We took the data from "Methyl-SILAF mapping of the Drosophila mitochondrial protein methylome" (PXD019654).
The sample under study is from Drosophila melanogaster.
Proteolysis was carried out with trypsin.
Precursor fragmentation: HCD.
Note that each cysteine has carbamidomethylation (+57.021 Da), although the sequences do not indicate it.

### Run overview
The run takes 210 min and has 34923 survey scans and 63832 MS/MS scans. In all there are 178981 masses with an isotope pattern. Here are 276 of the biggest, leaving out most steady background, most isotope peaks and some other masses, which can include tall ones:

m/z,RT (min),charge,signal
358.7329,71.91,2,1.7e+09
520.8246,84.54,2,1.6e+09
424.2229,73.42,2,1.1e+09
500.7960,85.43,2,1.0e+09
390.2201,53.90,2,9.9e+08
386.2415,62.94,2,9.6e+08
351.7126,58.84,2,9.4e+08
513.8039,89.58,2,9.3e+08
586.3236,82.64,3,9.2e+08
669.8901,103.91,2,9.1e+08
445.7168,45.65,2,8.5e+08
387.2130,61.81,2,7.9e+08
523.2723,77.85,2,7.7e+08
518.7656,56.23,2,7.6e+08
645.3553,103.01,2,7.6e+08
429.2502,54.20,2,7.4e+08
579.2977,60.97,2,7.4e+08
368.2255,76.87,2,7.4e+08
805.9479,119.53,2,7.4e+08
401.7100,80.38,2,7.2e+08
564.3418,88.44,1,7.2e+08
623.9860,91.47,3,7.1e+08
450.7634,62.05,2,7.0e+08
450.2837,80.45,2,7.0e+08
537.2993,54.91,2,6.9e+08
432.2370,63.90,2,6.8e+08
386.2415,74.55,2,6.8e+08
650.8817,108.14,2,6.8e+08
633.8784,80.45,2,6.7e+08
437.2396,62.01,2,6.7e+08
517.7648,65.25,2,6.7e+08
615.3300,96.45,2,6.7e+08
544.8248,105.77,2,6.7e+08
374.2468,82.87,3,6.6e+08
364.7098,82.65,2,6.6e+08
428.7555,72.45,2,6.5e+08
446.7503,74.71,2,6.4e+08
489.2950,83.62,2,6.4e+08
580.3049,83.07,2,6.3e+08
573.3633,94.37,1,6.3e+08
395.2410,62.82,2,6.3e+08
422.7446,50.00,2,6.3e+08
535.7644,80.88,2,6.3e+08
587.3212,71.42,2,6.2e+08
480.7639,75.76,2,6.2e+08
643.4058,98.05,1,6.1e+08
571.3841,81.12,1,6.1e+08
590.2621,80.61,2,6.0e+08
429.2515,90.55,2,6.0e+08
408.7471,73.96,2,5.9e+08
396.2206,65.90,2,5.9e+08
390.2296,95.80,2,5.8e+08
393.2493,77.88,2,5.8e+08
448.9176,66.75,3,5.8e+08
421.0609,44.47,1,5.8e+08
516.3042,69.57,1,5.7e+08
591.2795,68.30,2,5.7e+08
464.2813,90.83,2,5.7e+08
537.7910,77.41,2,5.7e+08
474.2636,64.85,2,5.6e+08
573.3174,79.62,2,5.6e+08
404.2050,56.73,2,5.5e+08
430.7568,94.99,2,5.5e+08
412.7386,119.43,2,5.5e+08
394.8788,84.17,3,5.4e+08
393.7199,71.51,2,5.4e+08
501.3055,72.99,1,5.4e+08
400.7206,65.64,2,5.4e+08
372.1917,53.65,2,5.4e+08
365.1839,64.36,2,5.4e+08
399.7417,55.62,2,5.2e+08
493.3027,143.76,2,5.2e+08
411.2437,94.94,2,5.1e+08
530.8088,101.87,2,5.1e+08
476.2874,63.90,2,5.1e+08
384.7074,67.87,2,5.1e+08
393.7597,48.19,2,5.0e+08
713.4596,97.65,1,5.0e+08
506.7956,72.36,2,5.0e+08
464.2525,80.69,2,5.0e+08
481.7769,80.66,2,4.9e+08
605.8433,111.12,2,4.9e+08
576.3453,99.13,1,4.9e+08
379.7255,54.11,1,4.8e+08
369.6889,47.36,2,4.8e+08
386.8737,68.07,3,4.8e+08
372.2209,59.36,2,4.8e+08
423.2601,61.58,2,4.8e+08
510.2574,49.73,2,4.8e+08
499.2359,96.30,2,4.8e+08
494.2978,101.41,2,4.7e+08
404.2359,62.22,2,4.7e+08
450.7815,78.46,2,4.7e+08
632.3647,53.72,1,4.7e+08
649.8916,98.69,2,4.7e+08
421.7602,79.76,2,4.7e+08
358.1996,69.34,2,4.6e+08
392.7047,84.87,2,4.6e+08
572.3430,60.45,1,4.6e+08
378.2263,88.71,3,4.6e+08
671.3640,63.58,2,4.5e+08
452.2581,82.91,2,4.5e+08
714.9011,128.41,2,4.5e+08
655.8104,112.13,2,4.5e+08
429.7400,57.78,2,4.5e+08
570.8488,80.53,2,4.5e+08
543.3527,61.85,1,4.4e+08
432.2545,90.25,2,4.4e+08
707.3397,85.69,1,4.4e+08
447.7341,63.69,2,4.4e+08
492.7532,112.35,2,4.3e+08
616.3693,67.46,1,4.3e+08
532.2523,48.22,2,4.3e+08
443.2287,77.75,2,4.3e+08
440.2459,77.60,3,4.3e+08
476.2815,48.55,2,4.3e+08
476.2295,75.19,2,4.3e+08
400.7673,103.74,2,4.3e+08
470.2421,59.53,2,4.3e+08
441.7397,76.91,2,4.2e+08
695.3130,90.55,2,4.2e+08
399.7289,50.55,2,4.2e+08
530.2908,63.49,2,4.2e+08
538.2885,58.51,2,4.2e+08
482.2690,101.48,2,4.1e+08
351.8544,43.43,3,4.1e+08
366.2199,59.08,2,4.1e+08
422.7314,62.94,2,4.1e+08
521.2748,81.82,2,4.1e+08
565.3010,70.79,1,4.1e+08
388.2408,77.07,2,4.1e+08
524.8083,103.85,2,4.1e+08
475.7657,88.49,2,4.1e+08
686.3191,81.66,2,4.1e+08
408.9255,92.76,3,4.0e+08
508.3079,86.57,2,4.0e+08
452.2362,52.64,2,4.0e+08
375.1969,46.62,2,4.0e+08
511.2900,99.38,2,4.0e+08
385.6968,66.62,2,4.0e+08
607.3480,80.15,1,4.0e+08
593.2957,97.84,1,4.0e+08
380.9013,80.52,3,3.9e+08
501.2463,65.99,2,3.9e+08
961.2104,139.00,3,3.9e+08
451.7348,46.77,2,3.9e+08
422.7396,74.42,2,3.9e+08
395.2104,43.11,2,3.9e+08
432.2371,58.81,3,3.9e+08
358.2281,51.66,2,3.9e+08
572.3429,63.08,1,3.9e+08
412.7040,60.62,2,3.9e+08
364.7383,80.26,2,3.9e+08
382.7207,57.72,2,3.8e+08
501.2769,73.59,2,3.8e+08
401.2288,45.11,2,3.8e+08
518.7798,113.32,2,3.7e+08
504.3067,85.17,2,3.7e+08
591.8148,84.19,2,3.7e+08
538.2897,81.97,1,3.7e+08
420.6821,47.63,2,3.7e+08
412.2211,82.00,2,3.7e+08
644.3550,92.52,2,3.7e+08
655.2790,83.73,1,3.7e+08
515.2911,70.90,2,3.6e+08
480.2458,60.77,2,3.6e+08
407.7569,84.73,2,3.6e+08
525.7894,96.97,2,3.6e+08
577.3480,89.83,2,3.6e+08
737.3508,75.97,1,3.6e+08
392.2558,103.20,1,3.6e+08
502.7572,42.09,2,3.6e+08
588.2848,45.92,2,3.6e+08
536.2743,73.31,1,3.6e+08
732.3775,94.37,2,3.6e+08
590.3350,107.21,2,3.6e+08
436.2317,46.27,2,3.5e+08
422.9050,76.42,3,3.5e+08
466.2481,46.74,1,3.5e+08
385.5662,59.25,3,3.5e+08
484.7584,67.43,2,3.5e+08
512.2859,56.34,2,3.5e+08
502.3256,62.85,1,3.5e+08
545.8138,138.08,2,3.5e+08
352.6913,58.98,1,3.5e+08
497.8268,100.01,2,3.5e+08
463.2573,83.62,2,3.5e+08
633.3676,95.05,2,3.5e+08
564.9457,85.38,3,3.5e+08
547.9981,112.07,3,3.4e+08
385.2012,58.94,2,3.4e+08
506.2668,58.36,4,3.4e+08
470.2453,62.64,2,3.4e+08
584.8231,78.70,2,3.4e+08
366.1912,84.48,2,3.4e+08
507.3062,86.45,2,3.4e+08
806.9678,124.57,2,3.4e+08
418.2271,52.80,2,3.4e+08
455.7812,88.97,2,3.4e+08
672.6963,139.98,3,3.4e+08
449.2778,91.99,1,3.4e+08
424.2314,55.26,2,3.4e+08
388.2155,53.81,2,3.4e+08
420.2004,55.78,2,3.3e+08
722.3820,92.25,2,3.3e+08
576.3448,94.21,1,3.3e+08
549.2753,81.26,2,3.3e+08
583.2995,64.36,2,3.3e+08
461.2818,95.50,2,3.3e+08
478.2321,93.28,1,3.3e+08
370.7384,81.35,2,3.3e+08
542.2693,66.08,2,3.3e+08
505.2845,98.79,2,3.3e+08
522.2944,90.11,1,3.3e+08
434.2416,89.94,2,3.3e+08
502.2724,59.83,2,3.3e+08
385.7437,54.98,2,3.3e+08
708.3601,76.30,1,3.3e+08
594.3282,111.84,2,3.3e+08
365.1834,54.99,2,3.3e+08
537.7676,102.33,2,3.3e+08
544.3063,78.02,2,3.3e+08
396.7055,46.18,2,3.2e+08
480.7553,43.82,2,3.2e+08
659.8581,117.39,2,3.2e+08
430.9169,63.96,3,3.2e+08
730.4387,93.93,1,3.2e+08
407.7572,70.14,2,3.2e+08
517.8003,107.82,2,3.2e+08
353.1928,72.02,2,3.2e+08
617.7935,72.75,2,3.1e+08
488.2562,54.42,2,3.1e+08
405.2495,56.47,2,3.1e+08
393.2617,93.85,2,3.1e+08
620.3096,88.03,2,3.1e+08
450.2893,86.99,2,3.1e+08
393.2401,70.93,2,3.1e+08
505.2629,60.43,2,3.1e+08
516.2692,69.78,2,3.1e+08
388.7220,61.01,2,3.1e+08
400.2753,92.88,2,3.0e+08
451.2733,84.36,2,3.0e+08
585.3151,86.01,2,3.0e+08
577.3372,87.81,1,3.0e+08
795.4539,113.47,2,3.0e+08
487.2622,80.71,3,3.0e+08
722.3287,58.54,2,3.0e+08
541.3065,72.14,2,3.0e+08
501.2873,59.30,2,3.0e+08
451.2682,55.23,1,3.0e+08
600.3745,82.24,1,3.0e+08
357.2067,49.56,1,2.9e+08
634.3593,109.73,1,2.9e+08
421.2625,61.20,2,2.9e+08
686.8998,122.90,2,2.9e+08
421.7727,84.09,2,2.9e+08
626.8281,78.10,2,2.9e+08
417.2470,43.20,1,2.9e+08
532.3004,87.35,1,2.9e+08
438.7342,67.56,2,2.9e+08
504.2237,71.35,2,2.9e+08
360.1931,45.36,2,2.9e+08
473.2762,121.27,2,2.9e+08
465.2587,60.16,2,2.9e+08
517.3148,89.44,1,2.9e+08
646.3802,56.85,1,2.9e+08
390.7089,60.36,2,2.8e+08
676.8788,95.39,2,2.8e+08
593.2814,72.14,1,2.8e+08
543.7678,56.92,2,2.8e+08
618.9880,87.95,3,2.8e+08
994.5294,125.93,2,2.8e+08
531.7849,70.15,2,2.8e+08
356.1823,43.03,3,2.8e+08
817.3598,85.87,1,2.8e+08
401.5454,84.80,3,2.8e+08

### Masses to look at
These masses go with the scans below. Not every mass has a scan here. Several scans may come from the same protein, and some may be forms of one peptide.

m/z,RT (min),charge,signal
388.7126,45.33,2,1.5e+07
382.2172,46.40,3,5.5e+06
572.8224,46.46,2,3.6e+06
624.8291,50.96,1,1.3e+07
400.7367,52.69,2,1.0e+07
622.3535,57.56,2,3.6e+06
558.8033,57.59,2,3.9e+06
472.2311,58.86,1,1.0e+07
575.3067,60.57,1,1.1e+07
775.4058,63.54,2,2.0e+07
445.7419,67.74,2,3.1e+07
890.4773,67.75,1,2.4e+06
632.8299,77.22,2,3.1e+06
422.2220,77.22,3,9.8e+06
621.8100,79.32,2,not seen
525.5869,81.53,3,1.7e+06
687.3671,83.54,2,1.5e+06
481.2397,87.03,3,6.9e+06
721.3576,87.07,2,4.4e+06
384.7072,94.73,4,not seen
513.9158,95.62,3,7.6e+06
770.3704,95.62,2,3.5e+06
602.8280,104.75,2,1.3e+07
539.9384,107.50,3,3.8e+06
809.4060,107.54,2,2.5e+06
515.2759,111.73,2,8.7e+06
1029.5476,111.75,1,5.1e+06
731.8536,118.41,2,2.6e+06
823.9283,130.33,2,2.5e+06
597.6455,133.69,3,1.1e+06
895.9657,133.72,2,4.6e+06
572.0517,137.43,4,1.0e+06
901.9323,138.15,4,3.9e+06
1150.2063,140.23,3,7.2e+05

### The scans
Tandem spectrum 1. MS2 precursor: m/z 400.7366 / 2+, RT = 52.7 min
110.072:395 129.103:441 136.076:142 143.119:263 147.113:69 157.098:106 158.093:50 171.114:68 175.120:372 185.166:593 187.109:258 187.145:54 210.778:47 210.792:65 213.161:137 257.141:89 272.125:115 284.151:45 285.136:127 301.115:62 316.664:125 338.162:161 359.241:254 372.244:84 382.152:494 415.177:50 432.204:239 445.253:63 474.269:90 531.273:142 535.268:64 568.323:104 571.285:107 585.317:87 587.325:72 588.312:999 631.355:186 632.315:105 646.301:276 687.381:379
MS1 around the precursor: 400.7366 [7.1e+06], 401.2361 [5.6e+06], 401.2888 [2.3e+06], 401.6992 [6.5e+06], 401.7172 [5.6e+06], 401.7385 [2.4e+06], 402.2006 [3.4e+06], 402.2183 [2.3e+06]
Best hit: IVNDAIR
Estimated confidence: secure, 99%
Not ruled out: -
Protein: Isocitrate dehydrogenase (NAD(+)) 3 non-catalytic subunit gamma, isoform A (Idh3g, Q8MT18)
Fragment matches: 158.093 -> y1-NH3 | 175.120 -> y1 | 185.166 -> a2 | 213.161 -> b2 | 301.115 -> int. NDA | 359.241 -> y3 | 474.269 -> y4 | 571.285 -> y5-NH3 | 588.312 -> y5 | 687.381 -> y6

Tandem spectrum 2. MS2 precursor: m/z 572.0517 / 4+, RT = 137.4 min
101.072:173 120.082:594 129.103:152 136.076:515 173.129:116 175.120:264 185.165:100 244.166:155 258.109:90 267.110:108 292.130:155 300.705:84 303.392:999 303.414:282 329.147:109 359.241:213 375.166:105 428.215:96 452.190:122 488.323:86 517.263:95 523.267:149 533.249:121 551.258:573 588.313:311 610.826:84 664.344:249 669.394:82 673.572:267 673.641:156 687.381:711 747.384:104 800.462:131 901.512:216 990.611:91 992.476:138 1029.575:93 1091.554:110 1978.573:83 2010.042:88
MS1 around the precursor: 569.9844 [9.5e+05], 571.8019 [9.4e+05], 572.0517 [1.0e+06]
Best hit: EHANVIQEAVYQTIVNDAIR picked at isotope +2
Estimated confidence: secure, 99%
Not ruled out: -
Protein: Isocitrate dehydrogenase (NAD(+)) 3 non-catalytic subunit gamma, isoform A (Idh3g, Q8MT18)
Fragment matches: 101.072 -> immonium Q | 136.076 -> immonium Y | 175.120 -> y1 | 258.109 -> int. QE | 267.110 -> b2 | 292.130 -> int. YQ | 329.147 -> int. QEA | 359.241 -> y3 | 428.215 -> int. QEAV | 452.190 -> b4 | 523.267 -> a5 | 533.249 -> b5-H2O | 551.258 -> b5 | 588.313 -> y5 | 664.344 -> b6 | 687.381 -> y6 | 800.462 -> y7 | 901.512 -> y8 | 992.476 -> b9 | 1029.575 -> y9 | 1091.554 -> b10

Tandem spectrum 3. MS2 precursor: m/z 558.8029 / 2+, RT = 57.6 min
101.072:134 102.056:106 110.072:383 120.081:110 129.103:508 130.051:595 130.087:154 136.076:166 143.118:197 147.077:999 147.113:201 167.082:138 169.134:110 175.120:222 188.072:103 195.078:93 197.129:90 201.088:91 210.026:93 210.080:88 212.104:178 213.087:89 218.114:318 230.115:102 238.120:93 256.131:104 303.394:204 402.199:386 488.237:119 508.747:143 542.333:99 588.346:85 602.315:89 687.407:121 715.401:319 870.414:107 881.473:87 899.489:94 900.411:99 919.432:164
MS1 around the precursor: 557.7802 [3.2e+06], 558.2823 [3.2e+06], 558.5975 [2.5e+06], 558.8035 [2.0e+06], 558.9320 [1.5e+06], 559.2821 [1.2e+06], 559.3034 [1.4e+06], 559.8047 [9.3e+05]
Best hit: KVTGTDIPSAQ
Estimated confidence: favoured, 80%
Not ruled out: -
Protein: Isocitrate dehydrogenase (NAD(+)) 3 non-catalytic subunit gamma, isoform A (Idh3g, Q8MT18), if the peptide is right
Fragment matches: 101.072 -> immonium Q | 130.051 -> y1-NH3 | 147.077 -> y1 | 201.088 -> y2-NH3 | 218.114 -> y2 | 238.120 -> int. PSA-H2O | 256.131 -> int. PSA | 402.199 -> y4 | 602.315 -> b6 | 687.407 -> a7 | 715.401 -> b7 | 881.473 -> b9-H2O | 899.489 -> b9

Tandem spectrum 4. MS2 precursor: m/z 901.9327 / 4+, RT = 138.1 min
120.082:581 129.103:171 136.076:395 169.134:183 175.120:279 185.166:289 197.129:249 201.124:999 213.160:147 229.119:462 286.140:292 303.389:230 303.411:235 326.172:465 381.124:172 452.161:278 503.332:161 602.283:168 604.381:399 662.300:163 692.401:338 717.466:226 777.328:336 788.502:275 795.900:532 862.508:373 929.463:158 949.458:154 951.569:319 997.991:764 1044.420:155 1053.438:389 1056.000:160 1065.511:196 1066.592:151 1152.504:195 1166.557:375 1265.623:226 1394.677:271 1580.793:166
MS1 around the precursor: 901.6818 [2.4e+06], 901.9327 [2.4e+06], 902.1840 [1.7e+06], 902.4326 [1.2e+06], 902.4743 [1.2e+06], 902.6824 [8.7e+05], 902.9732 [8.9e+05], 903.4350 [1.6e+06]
Best hit: YCGAPIDFEVIDIDPSTEGNDDLDYAITSIKR picked at isotope +2
Estimated confidence: secure, 99%
Not ruled out: -
Protein: Isocitrate dehydrogenase (NAD(+)) 3 non-catalytic subunit gamma, isoform A (Idh3g, Q8MT18)
Fragment matches: 120.082 -> immonium F | 136.076 -> immonium Y | 175.120 -> y1 | 185.166 -> int. VI-CO | 201.124 -> int. SI | 213.160 -> int. VI | 229.119 -> int. ID | 286.140 -> int. PST | 326.172 -> int. PID | 381.124 -> b3 | 452.161 -> b4 | 503.332 -> y4 | 602.283 -> int. PIDFE | 604.381 -> y5 | 662.300 -> b6 | 717.466 -> y6 | 777.328 -> b7 | 788.502 -> y7 | 949.458 -> y17++ | 951.569 -> y8 | 997.991 -> y18++ | 1053.438 -> b9 | 1066.592 -> y9 | 1152.504 -> b10 | 1580.793 -> y14

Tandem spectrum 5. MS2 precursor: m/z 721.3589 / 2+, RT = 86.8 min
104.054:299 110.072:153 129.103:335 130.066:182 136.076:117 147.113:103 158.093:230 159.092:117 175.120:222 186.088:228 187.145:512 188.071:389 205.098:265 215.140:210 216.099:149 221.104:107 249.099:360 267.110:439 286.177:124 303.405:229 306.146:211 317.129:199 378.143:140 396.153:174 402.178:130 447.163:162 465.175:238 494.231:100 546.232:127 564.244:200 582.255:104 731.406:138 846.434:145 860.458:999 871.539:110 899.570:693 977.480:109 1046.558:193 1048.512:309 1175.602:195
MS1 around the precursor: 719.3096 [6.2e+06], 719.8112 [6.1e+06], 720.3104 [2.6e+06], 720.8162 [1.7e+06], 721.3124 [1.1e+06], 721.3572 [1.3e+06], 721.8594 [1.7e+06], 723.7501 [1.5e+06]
Best hit: EHESVPGIVESMK
Estimated confidence: probable, 90%
Not ruled out: -
Protein: Isocitrate dehydrogenase (NAD(+)) 3 non-catalytic subunit gamma, isoform A (Idh3g, Q8MT18)
Fragment matches: 104.054 -> immonium M | 110.072 -> immonium H | 129.103 -> y1-H2O | 147.113 -> y1 | 249.099 -> b2-H2O | 267.110 -> b2 | 378.143 -> b3-H2O | 396.153 -> b3 | 465.175 -> b4-H2O | 494.231 -> y4 | 564.244 -> b5-H2O | 582.255 -> b5 | 860.458 -> y8 | 1046.558 -> y10 | 1175.602 -> y11

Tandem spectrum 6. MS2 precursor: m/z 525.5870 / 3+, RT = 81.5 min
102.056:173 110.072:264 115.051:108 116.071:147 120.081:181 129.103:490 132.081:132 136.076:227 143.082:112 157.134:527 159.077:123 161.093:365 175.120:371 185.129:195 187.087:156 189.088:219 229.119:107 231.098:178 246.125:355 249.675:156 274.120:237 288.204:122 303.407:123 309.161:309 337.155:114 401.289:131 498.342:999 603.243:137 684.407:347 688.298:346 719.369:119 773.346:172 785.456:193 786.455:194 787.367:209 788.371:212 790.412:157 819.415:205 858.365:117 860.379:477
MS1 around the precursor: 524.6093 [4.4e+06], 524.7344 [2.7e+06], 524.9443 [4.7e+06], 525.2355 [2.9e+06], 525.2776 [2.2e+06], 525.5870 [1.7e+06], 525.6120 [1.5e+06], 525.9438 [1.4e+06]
Best hit: SWLCTHANTSLER
Estimated confidence: probable, 90%
Not ruled out: -
Protein: Carbonic anhydrase (CAHbeta, Q9VHJ5)
Fragment matches: 102.056 -> immonium E | 110.072 -> immonium H | 175.120 -> y1 | 246.125 -> a2 | 274.120 -> b2 | 719.369 -> y6 | 790.412 -> y7
Another precursor seems to contribute: KPMTDDVTGEPLIR, charge 3, m/z 524.61; its peaks: 288.204 -> y2 | 401.289 -> y3 | 498.342 -> y4 | 684.407 -> y6 | 688.298 -> b6 | 785.456 -> y7 | 787.367 -> b7

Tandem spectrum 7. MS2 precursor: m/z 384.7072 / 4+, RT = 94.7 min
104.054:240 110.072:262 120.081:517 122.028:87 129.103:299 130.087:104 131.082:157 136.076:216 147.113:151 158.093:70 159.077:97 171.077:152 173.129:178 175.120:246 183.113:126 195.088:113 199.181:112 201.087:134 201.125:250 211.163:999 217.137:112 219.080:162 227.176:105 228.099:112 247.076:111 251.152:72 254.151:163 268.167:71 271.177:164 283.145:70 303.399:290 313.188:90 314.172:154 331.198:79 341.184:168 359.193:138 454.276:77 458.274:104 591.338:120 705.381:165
Best hit: ISASIDMLNHLGHK
Estimated confidence: probable, 90%
Not ruled out: -
Protein: Isocitrate dehydrogenase (NAD(+)) 3 non-catalytic subunit gamma, isoform A (Idh3g, Q8MT18)
Fragment matches: 104.054 -> immonium M | 110.072 -> immonium H | 129.103 -> y1-H2O | 130.087 -> y1-NH3 | 147.113 -> y1 | 173.129 -> a2 | 183.113 -> b2-H2O | 201.125 -> b2 | 254.151 -> b3-H2O | 331.198 -> a4 | 341.184 -> b4-H2O | 359.193 -> b4 | 454.276 -> y4 | 591.338 -> y5 | 705.381 -> y6

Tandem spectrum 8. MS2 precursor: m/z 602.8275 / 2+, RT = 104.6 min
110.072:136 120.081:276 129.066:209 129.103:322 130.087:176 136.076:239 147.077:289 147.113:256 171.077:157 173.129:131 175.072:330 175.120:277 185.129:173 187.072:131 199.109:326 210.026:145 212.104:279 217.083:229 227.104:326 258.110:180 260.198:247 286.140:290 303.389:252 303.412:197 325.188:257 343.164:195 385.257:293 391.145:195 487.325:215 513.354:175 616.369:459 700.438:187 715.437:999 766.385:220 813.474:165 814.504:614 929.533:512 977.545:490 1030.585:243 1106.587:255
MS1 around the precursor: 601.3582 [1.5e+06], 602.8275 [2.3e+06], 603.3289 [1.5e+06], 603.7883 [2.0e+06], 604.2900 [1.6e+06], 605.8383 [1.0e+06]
Best hit: SSTDVVENILK
Estimated confidence: secure, 99%
Not ruled out: -
Protein: Isocitrate dehydrogenase (NAD(+)) 3 non-catalytic subunit gamma, isoform A (Idh3g, Q8MT18)
Fragment matches: 129.103 -> y1-H2O | 130.087 -> y1-NH3 | 147.077 -> a2 | 147.113 -> y1 | 175.072 -> b2 | 217.083 -> int. TD | 258.110 -> b3-H2O | 260.198 -> y2 | 343.164 -> int. VEN | 391.145 -> b4 | 487.325 -> y4 | 616.369 -> y5 | 715.437 -> y6 | 814.504 -> y7 | 929.533 -> y8 | 1030.585 -> y9

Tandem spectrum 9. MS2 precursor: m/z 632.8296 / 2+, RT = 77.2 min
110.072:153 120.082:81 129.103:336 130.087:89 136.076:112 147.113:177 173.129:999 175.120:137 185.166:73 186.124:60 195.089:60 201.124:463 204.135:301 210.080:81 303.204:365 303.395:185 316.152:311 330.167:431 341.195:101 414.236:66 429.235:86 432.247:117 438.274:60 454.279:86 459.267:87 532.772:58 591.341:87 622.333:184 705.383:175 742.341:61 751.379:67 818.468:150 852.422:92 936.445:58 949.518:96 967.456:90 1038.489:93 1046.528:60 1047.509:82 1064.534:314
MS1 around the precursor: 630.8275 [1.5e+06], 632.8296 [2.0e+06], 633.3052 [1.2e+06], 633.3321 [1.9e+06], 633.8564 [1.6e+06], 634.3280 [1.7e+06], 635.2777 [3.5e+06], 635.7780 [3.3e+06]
Against scan 7, this peptide measures about 271.16 Da lighter. The peaks in common include that scan's y1, y4, y5 and y6.
Best hit: SIDMLNHLGHK
Estimated confidence: secure, 98%
Not ruled out: -
Protein: Isocitrate dehydrogenase (NAD(+)) 3 non-catalytic subunit gamma, isoform A (Idh3g, Q8MT18)
Fragment matches: 110.072 -> immonium H | 129.103 -> y1-H2O | 130.087 -> y1-NH3 | 147.113 -> y1 | 173.129 -> a2 | 195.089 -> int. GH | 201.124 -> b2 | 316.152 -> b3 | 341.195 -> y3 | 454.279 -> y4 | 532.772 -> y9++ | 591.341 -> y5 | 705.383 -> y6 | 818.468 -> y7 | 1046.528 -> y9-H2O | 1047.509 -> y9-NH3 | 1064.534 -> y9

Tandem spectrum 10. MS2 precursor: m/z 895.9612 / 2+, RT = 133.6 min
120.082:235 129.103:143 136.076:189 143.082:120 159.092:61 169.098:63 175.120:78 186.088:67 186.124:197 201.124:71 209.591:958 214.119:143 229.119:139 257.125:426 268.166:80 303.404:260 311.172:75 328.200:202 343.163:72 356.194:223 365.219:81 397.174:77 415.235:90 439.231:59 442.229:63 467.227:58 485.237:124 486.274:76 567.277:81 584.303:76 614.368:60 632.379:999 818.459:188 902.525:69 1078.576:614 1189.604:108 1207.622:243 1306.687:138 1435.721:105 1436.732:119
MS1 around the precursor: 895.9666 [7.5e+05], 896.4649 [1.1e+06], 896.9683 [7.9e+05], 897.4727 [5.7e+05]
Best hit: AANVEVEPYWPGLFAK
Estimated confidence: secure, 99%
Not ruled out: -
Protein: Large ribosomal subunit protein P1 (RpLP1, P08570)
Fragment matches: 120.082 -> immonium F | 129.103 -> y1-H2O | 136.076 -> immonium Y | 143.082 -> b2 | 159.092 -> immonium W | 186.088 -> int. AN | 186.124 -> int. NV-CO | 201.124 -> y2-NH3 | 214.119 -> int. NV | 229.119 -> int. VE | 257.125 -> b3 | 268.166 -> int. PGL | 328.200 -> a4 | 343.163 -> int. NVE | 356.194 -> b4 | 365.219 -> y3 | 415.235 -> int. PGLF | 442.229 -> int. NVEV | 467.227 -> b5-H2O | 485.237 -> b5 | 486.274 -> int. PGLFA | 567.277 -> b6-NH3 | 584.303 -> b6 | 632.379 -> y6 | 818.459 -> y7 | 1078.576 -> y9 | 1189.604 -> y10-H2O | 1207.622 -> y10 | 1306.687 -> y11 | 1435.721 -> y12 | 1436.732 -> y12 M+1

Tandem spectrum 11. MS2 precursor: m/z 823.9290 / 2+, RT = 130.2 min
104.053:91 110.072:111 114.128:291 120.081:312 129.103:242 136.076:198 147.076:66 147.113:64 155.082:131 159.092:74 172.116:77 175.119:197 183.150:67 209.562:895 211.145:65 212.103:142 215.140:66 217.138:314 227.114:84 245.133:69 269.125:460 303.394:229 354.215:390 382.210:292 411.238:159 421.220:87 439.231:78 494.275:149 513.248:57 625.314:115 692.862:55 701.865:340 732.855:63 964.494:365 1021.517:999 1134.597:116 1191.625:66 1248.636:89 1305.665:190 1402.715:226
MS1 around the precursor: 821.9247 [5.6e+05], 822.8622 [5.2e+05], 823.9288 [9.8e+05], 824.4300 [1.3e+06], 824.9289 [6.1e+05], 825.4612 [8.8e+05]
Best hit: MLPGGGIGPELMGYVR
Estimated confidence: secure, 99%
Not ruled out: -
Protein: Isocitrate dehydrogenase (NAD(+)) 3 non-catalytic subunit gamma, isoform A (Idh3g, Q8MT18)
Fragment matches: 104.053 -> immonium M | 136.076 -> immonium Y | 155.082 -> int. PG | 175.119 -> y1 | 183.150 -> int. LP-CO | 211.145 -> int. LP | 212.103 -> int. PGG | 217.138 -> a2 | 245.133 -> b2 | 269.125 -> int. PGGG | 382.210 -> int. PGGGI | 439.231 -> int. PGGGIG | 494.275 -> y4 | 513.248 -> b6 | 625.314 -> y5 | 692.862 -> y14-H2O++ | 701.865 -> y14++ | 964.494 -> y8 | 1021.517 -> y9 | 1134.597 -> y10 | 1191.625 -> y11 | 1248.636 -> y12 | 1305.665 -> y13 | 1402.715 -> y14

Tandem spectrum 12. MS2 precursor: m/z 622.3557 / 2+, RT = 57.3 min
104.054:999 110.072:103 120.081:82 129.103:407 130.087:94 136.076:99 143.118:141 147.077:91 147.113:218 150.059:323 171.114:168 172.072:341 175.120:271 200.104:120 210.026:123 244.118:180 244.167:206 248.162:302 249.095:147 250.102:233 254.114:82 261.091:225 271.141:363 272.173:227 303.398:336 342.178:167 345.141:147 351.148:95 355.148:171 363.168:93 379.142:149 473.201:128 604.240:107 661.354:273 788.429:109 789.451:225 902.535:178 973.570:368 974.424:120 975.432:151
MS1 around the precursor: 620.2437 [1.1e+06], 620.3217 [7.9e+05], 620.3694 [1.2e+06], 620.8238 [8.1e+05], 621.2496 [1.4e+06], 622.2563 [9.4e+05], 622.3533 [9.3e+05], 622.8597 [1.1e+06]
Best hit: NGVALKGNIETK
Estimated confidence: secure, 99%
Not ruled out: -
Protein: Isocitrate dehydrogenase (NAD(+)) 3 non-catalytic subunit gamma, isoform A (Idh3g, Q8MT18)
Fragment matches: 129.103 -> y1-H2O | 130.087 -> y1-NH3 | 147.113 -> y1 | 172.072 -> b2 | 248.162 -> y2 | 254.114 -> b3-NH3 | 271.141 -> b3 | 342.178 -> b4 | 661.354 -> y6 | 789.451 -> y7 | 902.535 -> y8 | 973.570 -> y9

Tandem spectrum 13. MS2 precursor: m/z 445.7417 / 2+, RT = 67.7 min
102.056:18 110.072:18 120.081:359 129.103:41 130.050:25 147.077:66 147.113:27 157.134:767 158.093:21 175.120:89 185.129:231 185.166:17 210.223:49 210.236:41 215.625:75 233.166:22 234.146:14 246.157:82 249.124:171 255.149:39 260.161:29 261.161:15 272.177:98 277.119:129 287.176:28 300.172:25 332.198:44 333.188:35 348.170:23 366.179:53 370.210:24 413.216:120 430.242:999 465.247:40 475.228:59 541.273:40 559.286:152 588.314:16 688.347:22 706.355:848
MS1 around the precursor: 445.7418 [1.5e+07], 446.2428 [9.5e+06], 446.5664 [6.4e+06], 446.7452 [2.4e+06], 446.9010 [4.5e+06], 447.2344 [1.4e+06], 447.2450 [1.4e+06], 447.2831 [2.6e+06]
Best hit: AIFEPGTR
Estimated confidence: secure, 99%
Not ruled out: -
Protein: Isocitrate dehydrogenase (NAD(+)) 3 non-catalytic subunit gamma, isoform A (Idh3g, Q8MT18)
Fragment matches: 102.056 -> immonium E | 120.081 -> immonium F | 157.134 -> a2 | 158.093 -> y1-NH3 | 175.120 -> y1 | 185.129 -> b2 | 215.625 -> y4++ | 233.166 -> int. IF-CO | 249.124 -> int. FE-CO | 261.161 -> int. IF | 277.119 -> int. FE | 332.198 -> b3 | 333.188 -> y3 | 413.216 -> y4-NH3 | 430.242 -> y4 | 541.273 -> y5-H2O | 559.286 -> y5 | 688.347 -> y6-H2O | 706.355 -> y6

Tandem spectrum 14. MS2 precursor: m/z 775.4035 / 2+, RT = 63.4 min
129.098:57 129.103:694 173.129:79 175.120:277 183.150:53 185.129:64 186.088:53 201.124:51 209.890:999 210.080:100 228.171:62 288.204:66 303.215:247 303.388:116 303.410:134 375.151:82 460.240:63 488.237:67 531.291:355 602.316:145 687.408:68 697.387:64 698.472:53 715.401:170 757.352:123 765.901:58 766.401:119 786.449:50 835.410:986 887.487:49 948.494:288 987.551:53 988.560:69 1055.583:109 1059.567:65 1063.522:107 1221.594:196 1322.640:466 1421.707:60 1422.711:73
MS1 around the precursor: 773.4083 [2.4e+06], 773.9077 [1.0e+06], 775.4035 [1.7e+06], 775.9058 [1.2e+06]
Best hit: KVTGTDIPSAQYGGR
Estimated confidence: secure, 99%
Not ruled out: -
Protein: Isocitrate dehydrogenase (NAD(+)) 3 non-catalytic subunit gamma, isoform A (Idh3g, Q8MT18)
Fragment matches: 173.129 -> int. VT-CO | 175.120 -> y1 | 201.124 -> int. VT | 228.171 -> b2 | 375.151 -> int. TGTD | 602.316 -> b6 | 687.408 -> a7 | 697.387 -> b7-H2O | 715.401 -> b7 | 766.401 -> precursor-H2O++ | 835.410 -> y8 | 948.494 -> y9 | 1063.522 -> y10 | 1221.594 -> y12 | 1322.640 -> y13 | 1421.707 -> y14 | 1422.711 -> y14 M+1

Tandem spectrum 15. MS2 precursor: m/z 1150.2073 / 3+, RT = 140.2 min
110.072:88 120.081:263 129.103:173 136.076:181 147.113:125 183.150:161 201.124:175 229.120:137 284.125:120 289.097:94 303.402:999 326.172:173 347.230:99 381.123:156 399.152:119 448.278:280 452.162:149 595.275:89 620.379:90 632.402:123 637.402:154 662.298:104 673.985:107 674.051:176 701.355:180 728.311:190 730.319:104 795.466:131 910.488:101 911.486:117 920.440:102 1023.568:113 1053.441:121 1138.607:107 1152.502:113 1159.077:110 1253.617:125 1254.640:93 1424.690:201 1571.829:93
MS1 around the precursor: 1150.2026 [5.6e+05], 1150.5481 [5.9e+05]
Best hit: YCGAPIDFEVIDIDPSTEGNDDLDYAITSIK picked at isotope +2
Estimated confidence: secure, 98%
Not ruled out: -
Protein: Isocitrate dehydrogenase (NAD(+)) 3 non-catalytic subunit gamma, isoform A (Idh3g, Q8MT18)
Fragment matches: 120.081 -> immonium F | 129.103 -> y1-H2O | 136.076 -> immonium Y | 147.113 -> y1 | 289.097 -> int. CGA | 326.172 -> int. PID | 347.230 -> y3 | 381.123 -> b3 | 448.278 -> y4 | 452.162 -> b4 | 632.402 -> y6 | 662.298 -> b6 | 701.355 -> int. PIDFEV | 795.466 -> y7 | 910.488 -> y8 | 911.486 -> y8 M+1 | 1023.568 -> y9 | 1053.441 -> b9 | 1138.607 -> y10 | 1152.502 -> b10 | 1253.617 -> y11 | 1424.690 -> y13

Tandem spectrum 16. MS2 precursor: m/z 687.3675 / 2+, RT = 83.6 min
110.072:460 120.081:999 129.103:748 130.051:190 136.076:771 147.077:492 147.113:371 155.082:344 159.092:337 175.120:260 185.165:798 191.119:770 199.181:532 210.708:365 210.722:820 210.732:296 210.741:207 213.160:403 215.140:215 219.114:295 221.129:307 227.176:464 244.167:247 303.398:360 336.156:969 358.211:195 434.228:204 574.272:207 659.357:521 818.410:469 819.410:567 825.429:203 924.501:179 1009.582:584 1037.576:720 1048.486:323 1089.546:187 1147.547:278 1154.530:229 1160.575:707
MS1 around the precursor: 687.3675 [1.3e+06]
Best hit: ILVDDDVAVTGEK
Estimated confidence: favoured, 75%
Not ruled out: -
Protein: Large ribosomal subunit protein P1 (RpLP1, P08570), if the peptide is right
Fragment matches: 129.103 -> y1-H2O | 147.113 -> y1 | 199.181 -> a2 | 227.176 -> b2 | 434.228 -> y4 | 574.272 -> y11++ | 818.410 -> y8 | 1048.486 -> y10 | 1147.547 -> y11

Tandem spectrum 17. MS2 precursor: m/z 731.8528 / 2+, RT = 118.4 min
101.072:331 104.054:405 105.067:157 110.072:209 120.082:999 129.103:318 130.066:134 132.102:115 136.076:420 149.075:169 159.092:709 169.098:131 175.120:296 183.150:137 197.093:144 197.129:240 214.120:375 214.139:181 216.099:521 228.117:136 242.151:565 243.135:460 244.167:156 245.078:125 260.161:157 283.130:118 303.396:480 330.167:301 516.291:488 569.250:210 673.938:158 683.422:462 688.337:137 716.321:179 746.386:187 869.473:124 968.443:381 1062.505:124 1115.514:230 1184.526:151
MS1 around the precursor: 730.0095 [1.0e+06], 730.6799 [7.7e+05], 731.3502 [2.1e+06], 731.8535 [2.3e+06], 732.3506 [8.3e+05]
Best hit: VNWPHGNYFSQI picked at isotope +1
Estimated confidence: secure, 99%
Not ruled out: -
Protein: Isocitrate dehydrogenase (NAD(+)) 3 non-catalytic subunit gamma, isoform A (Idh3g, Q8MT18)
Fragment matches: 101.072 -> immonium Q | 110.072 -> immonium H | 120.082 -> immonium F | 132.102 -> y1 | 136.076 -> immonium Y | 159.092 -> immonium W | 197.093 -> b2-NH3 | 214.120 -> b2 | 216.099 -> int. SQ | 242.151 -> y2-H2O | 243.135 -> y2-NH3 | 260.161 -> y2 | 330.167 -> y3-NH3 | 569.250 -> int. PHGNY | 716.321 -> int. PHGNYF | 968.443 -> b8 | 1062.505 -> y9 | 1115.514 -> b9 | 1184.526 -> b10-H2O

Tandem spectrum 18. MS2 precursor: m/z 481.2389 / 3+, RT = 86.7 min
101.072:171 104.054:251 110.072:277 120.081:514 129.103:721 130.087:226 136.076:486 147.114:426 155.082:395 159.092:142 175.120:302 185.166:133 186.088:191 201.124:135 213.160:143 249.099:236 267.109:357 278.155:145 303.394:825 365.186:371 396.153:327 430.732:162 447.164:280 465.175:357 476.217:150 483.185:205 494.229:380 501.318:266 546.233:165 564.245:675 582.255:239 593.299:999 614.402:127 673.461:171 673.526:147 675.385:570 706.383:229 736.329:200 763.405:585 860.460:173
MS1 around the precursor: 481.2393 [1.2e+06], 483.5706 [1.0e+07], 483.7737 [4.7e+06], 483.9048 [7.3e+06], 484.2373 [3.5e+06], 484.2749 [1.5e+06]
Same neutral mass as scan 5, in a different charge state and at about the same time. The peaks in common include scan 5's b2, b3, b5, y1, y4 and y8.
Best hit: EHESVPGIVESMK
Estimated confidence: secure, 99%
Not ruled out: -
Protein: Isocitrate dehydrogenase (NAD(+)) 3 non-catalytic subunit gamma, isoform A (Idh3g, Q8MT18)
Fragment matches: 104.054 -> immonium M | 110.072 -> immonium H | 129.103 -> y1-H2O | 130.087 -> y1-NH3 | 147.114 -> y1 | 155.082 -> int. PG | 185.166 -> int. IV-CO | 213.160 -> int. IV | 249.099 -> b2-H2O | 267.109 -> b2 | 278.155 -> y2 | 365.186 -> y3 | 396.153 -> b3 | 430.732 -> y8++ | 465.175 -> b4-H2O | 476.217 -> y4-H2O | 483.185 -> b4 | 494.229 -> y4 | 564.245 -> b5-H2O | 582.255 -> b5 | 593.299 -> y5 | 706.383 -> y6 | 736.329 -> b7 | 763.405 -> y7 | 860.460 -> y8

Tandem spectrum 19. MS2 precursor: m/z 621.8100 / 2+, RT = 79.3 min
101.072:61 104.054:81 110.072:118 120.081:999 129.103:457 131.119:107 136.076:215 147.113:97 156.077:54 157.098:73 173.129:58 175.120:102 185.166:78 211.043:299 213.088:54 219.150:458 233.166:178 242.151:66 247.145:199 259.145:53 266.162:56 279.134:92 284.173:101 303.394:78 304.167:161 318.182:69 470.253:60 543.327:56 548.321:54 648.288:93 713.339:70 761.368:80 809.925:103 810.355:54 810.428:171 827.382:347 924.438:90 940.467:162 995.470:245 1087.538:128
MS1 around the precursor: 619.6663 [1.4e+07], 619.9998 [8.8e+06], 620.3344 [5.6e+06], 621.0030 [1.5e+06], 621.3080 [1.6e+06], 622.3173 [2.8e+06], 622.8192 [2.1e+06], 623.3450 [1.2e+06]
Best hit: FVAYIDEEQK picked at isotope +1
Estimated confidence: secure, 99%
Not ruled out: -
Protein: Carbonic anhydrase (CAHbeta, Q9VHJ5)
Fragment matches: 101.072 -> immonium Q | 120.081 -> immonium F | 129.103 -> y1-H2O | 136.076 -> immonium Y | 147.113 -> y1 | 219.150 -> a2 | 247.145 -> b2 | 318.182 -> b3 | 648.288 -> y5 | 761.368 -> y6 | 924.438 -> y7 | 995.470 -> y8

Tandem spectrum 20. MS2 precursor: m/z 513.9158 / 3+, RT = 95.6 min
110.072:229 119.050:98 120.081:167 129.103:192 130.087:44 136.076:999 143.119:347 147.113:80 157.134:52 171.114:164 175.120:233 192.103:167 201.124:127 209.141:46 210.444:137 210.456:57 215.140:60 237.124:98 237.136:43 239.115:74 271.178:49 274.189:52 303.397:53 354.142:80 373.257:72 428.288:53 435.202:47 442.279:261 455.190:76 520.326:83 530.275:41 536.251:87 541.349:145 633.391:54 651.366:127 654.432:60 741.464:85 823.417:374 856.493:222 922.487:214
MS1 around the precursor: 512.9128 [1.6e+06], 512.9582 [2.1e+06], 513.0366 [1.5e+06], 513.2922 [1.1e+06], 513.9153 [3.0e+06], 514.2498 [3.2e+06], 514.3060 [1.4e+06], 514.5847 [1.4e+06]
Best hit: YTDTHVGDMFVVR
Estimated confidence: secure, 99%
Not ruled out: -
Protein: Carbonic anhydrase (CAHbeta, Q9VHJ5)
Fragment matches: 110.072 -> immonium H | 120.081 -> immonium F | 136.076 -> immonium Y | 175.120 -> y1 | 209.141 -> int. HV-CO | 237.124 -> a2 | 237.136 -> int. HV | 239.115 -> int. TH | 274.189 -> y2 | 354.142 -> int. DTH | 373.257 -> y3 | 455.190 -> int. TDTH | 520.326 -> y4 | 530.275 -> y9++ | 651.366 -> y5 | 823.417 -> y7 | 922.487 -> y8
Another precursor seems to contribute: AVDSLVPIGR, charge 2, m/z 513.80; its peaks: 171.114 -> b2 | 442.279 -> y4 | 541.349 -> y5 | 654.432 -> y6 | 741.464 -> y7 | 856.493 -> y8

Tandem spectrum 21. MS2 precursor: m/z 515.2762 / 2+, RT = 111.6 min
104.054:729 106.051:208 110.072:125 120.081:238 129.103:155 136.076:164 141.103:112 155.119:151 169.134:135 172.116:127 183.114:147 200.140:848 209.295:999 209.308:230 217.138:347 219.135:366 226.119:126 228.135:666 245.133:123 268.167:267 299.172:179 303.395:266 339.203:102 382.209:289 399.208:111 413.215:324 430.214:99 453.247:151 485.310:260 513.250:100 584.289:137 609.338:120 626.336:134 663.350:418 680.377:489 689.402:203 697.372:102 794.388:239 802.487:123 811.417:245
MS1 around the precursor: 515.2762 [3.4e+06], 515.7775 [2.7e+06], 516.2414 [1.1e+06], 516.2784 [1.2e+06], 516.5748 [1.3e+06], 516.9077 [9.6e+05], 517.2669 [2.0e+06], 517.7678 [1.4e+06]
Best hit: NIANPVAMIS
Estimated confidence: secure, 99%
Not ruled out: -
Protein: Isocitrate dehydrogenase (NAD(+)) 3 non-catalytic subunit gamma, isoform A (Idh3g, Q8MT18)
Fragment matches: 104.054 -> immonium M | 106.051 -> y1 | 200.140 -> a2 | 217.138 -> int. MI-CO | 219.135 -> y2 | 228.135 -> b2 | 245.133 -> int. MI | 268.167 -> int. PVA | 299.172 -> b3 | 382.209 -> int. ANPV | 399.208 -> int. PVAM | 413.215 -> b4 | 609.338 -> b6 | 663.350 -> b7-NH3 | 680.377 -> b7 | 794.388 -> b8-NH3 | 811.417 -> b8

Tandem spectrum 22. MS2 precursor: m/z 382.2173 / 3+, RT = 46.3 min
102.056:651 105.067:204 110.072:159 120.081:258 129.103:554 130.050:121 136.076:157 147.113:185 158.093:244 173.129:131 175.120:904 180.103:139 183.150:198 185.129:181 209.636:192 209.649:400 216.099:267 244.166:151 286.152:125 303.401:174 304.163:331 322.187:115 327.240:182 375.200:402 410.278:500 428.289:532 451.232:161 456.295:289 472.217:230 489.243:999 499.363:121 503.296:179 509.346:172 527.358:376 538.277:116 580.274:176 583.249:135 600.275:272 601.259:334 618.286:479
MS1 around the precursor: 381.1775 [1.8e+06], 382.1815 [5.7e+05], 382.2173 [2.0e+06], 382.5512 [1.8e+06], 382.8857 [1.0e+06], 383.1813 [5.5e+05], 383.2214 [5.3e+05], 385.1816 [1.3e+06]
Best hit: KVVTVENAER
Estimated confidence: secure, 99%
Not ruled out: -
Protein: Isocitrate dehydrogenase (NAD(+)) 3 non-catalytic subunit gamma, isoform A (Idh3g, Q8MT18)
Fragment matches: 102.056 -> immonium E | 158.093 -> y1-NH3 | 175.120 -> y1 | 286.152 -> y2-H2O | 304.163 -> y2 | 327.240 -> b3 | 375.200 -> y3 | 410.278 -> b4-H2O | 428.289 -> b4 | 472.217 -> y4-NH3 | 489.243 -> y4 | 499.363 -> a5 | 509.346 -> b5-H2O | 527.358 -> b5 | 600.275 -> y5-H2O | 601.259 -> y5-NH3 | 618.286 -> y5

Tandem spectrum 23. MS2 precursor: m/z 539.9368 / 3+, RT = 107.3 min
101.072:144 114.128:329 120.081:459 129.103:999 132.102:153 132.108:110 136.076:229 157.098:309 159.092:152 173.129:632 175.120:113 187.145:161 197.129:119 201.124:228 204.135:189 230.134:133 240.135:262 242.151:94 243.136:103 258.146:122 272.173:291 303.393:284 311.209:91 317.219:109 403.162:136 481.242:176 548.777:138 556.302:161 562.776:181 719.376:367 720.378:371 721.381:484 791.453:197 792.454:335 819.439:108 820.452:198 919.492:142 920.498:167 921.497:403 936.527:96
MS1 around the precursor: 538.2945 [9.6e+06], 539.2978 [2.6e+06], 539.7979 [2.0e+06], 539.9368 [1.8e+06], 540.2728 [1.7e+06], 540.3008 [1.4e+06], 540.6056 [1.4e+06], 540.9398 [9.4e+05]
Best hit: RVNWPHGNYFSQI
Estimated confidence: probable, 90%
Not ruled out: -
Protein: Isocitrate dehydrogenase (NAD(+)) 3 non-catalytic subunit gamma, isoform A (Idh3g, Q8MT18)
Fragment matches: 101.072 -> immonium Q | 120.081 -> immonium F | 132.102 -> y1 | 136.076 -> immonium Y | 159.092 -> immonium W | 242.151 -> y2-H2O | 243.136 -> y2-NH3 | 481.242 -> b8++ | 556.302 -> b4 | 562.776 -> b9++

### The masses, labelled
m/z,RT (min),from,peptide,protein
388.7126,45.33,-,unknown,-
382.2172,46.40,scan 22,KVVTVENAER,Idh3g
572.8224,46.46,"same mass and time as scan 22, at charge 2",KVVTVENAER,Idh3g
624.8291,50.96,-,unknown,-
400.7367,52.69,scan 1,IVNDAIR,Idh3g
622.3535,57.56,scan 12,NGVALKGNIETK,Idh3g
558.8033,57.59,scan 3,KVTGTDIPSAQ (uncertain),"Idh3g, if the peptide is right"
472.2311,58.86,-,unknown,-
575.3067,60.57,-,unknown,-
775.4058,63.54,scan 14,KVTGTDIPSAQYGGR,Idh3g
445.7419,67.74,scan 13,AIFEPGTR,Idh3g
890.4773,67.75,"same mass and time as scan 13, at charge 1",AIFEPGTR,Idh3g
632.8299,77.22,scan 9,SIDMLNHLGHK,Idh3g
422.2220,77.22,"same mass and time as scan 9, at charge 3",SIDMLNHLGHK,Idh3g
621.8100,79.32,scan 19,FVAYIDEEQK picked at isotope +1,CAHbeta
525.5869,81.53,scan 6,SWLCTHANTSLER,CAHbeta
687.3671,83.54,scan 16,ILVDDDVAVTGEK (uncertain),"RpLP1, if the peptide is right"
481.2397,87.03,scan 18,EHESVPGIVESMK,Idh3g
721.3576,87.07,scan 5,EHESVPGIVESMK,Idh3g
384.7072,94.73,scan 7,ISASIDMLNHLGHK,Idh3g
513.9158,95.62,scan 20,YTDTHVGDMFVVR,CAHbeta
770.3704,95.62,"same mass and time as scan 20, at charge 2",YTDTHVGDMFVVR,CAHbeta
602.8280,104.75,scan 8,SSTDVVENILK,Idh3g
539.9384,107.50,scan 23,RVNWPHGNYFSQI,Idh3g
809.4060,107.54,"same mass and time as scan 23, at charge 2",RVNWPHGNYFSQI,Idh3g
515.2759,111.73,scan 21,NIANPVAMIS,Idh3g
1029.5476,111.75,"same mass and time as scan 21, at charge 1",NIANPVAMIS,Idh3g
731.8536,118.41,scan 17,VNWPHGNYFSQI picked at isotope +1,Idh3g
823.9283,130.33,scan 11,MLPGGGIGPELMGYVR,Idh3g
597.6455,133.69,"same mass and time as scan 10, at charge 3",AANVEVEPYWPGLFAK,RpLP1
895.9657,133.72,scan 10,AANVEVEPYWPGLFAK,RpLP1
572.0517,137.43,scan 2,EHANVIQEAVYQTIVNDAIR picked at isotope +2,Idh3g
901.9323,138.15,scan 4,YCGAPIDFEVIDIDPSTEGNDDLDYAITSIKR picked at isotope +2,Idh3g
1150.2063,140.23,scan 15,YCGAPIDFEVIDIDPSTEGNDDLDYAITSIK picked at isotope +2,Idh3g

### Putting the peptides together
- Scans 1, 2, 4, 5, 7, 8, 9, 11, 12, 13, 14, 15, 17, 18, 21, 22 and 23: 16 peptides of Isocitrate dehydrogenase (NAD(+)) 3 non-catalytic subunit gamma, isoform A (Idh3g, Q8MT18). These scans cover residues 43-57, 62-77, 82-125, 181-202, 307-314, 324-365, 374-384 and 390-402 of its 402 residues. Scan 3 may belong here too.
- Scans 6, 19 and 20: 3 peptides of Carbonic anhydrase (CAHbeta, Q9VHJ5). These scans cover residues 49-61, 132-144 and 168-177 of its 255 residues.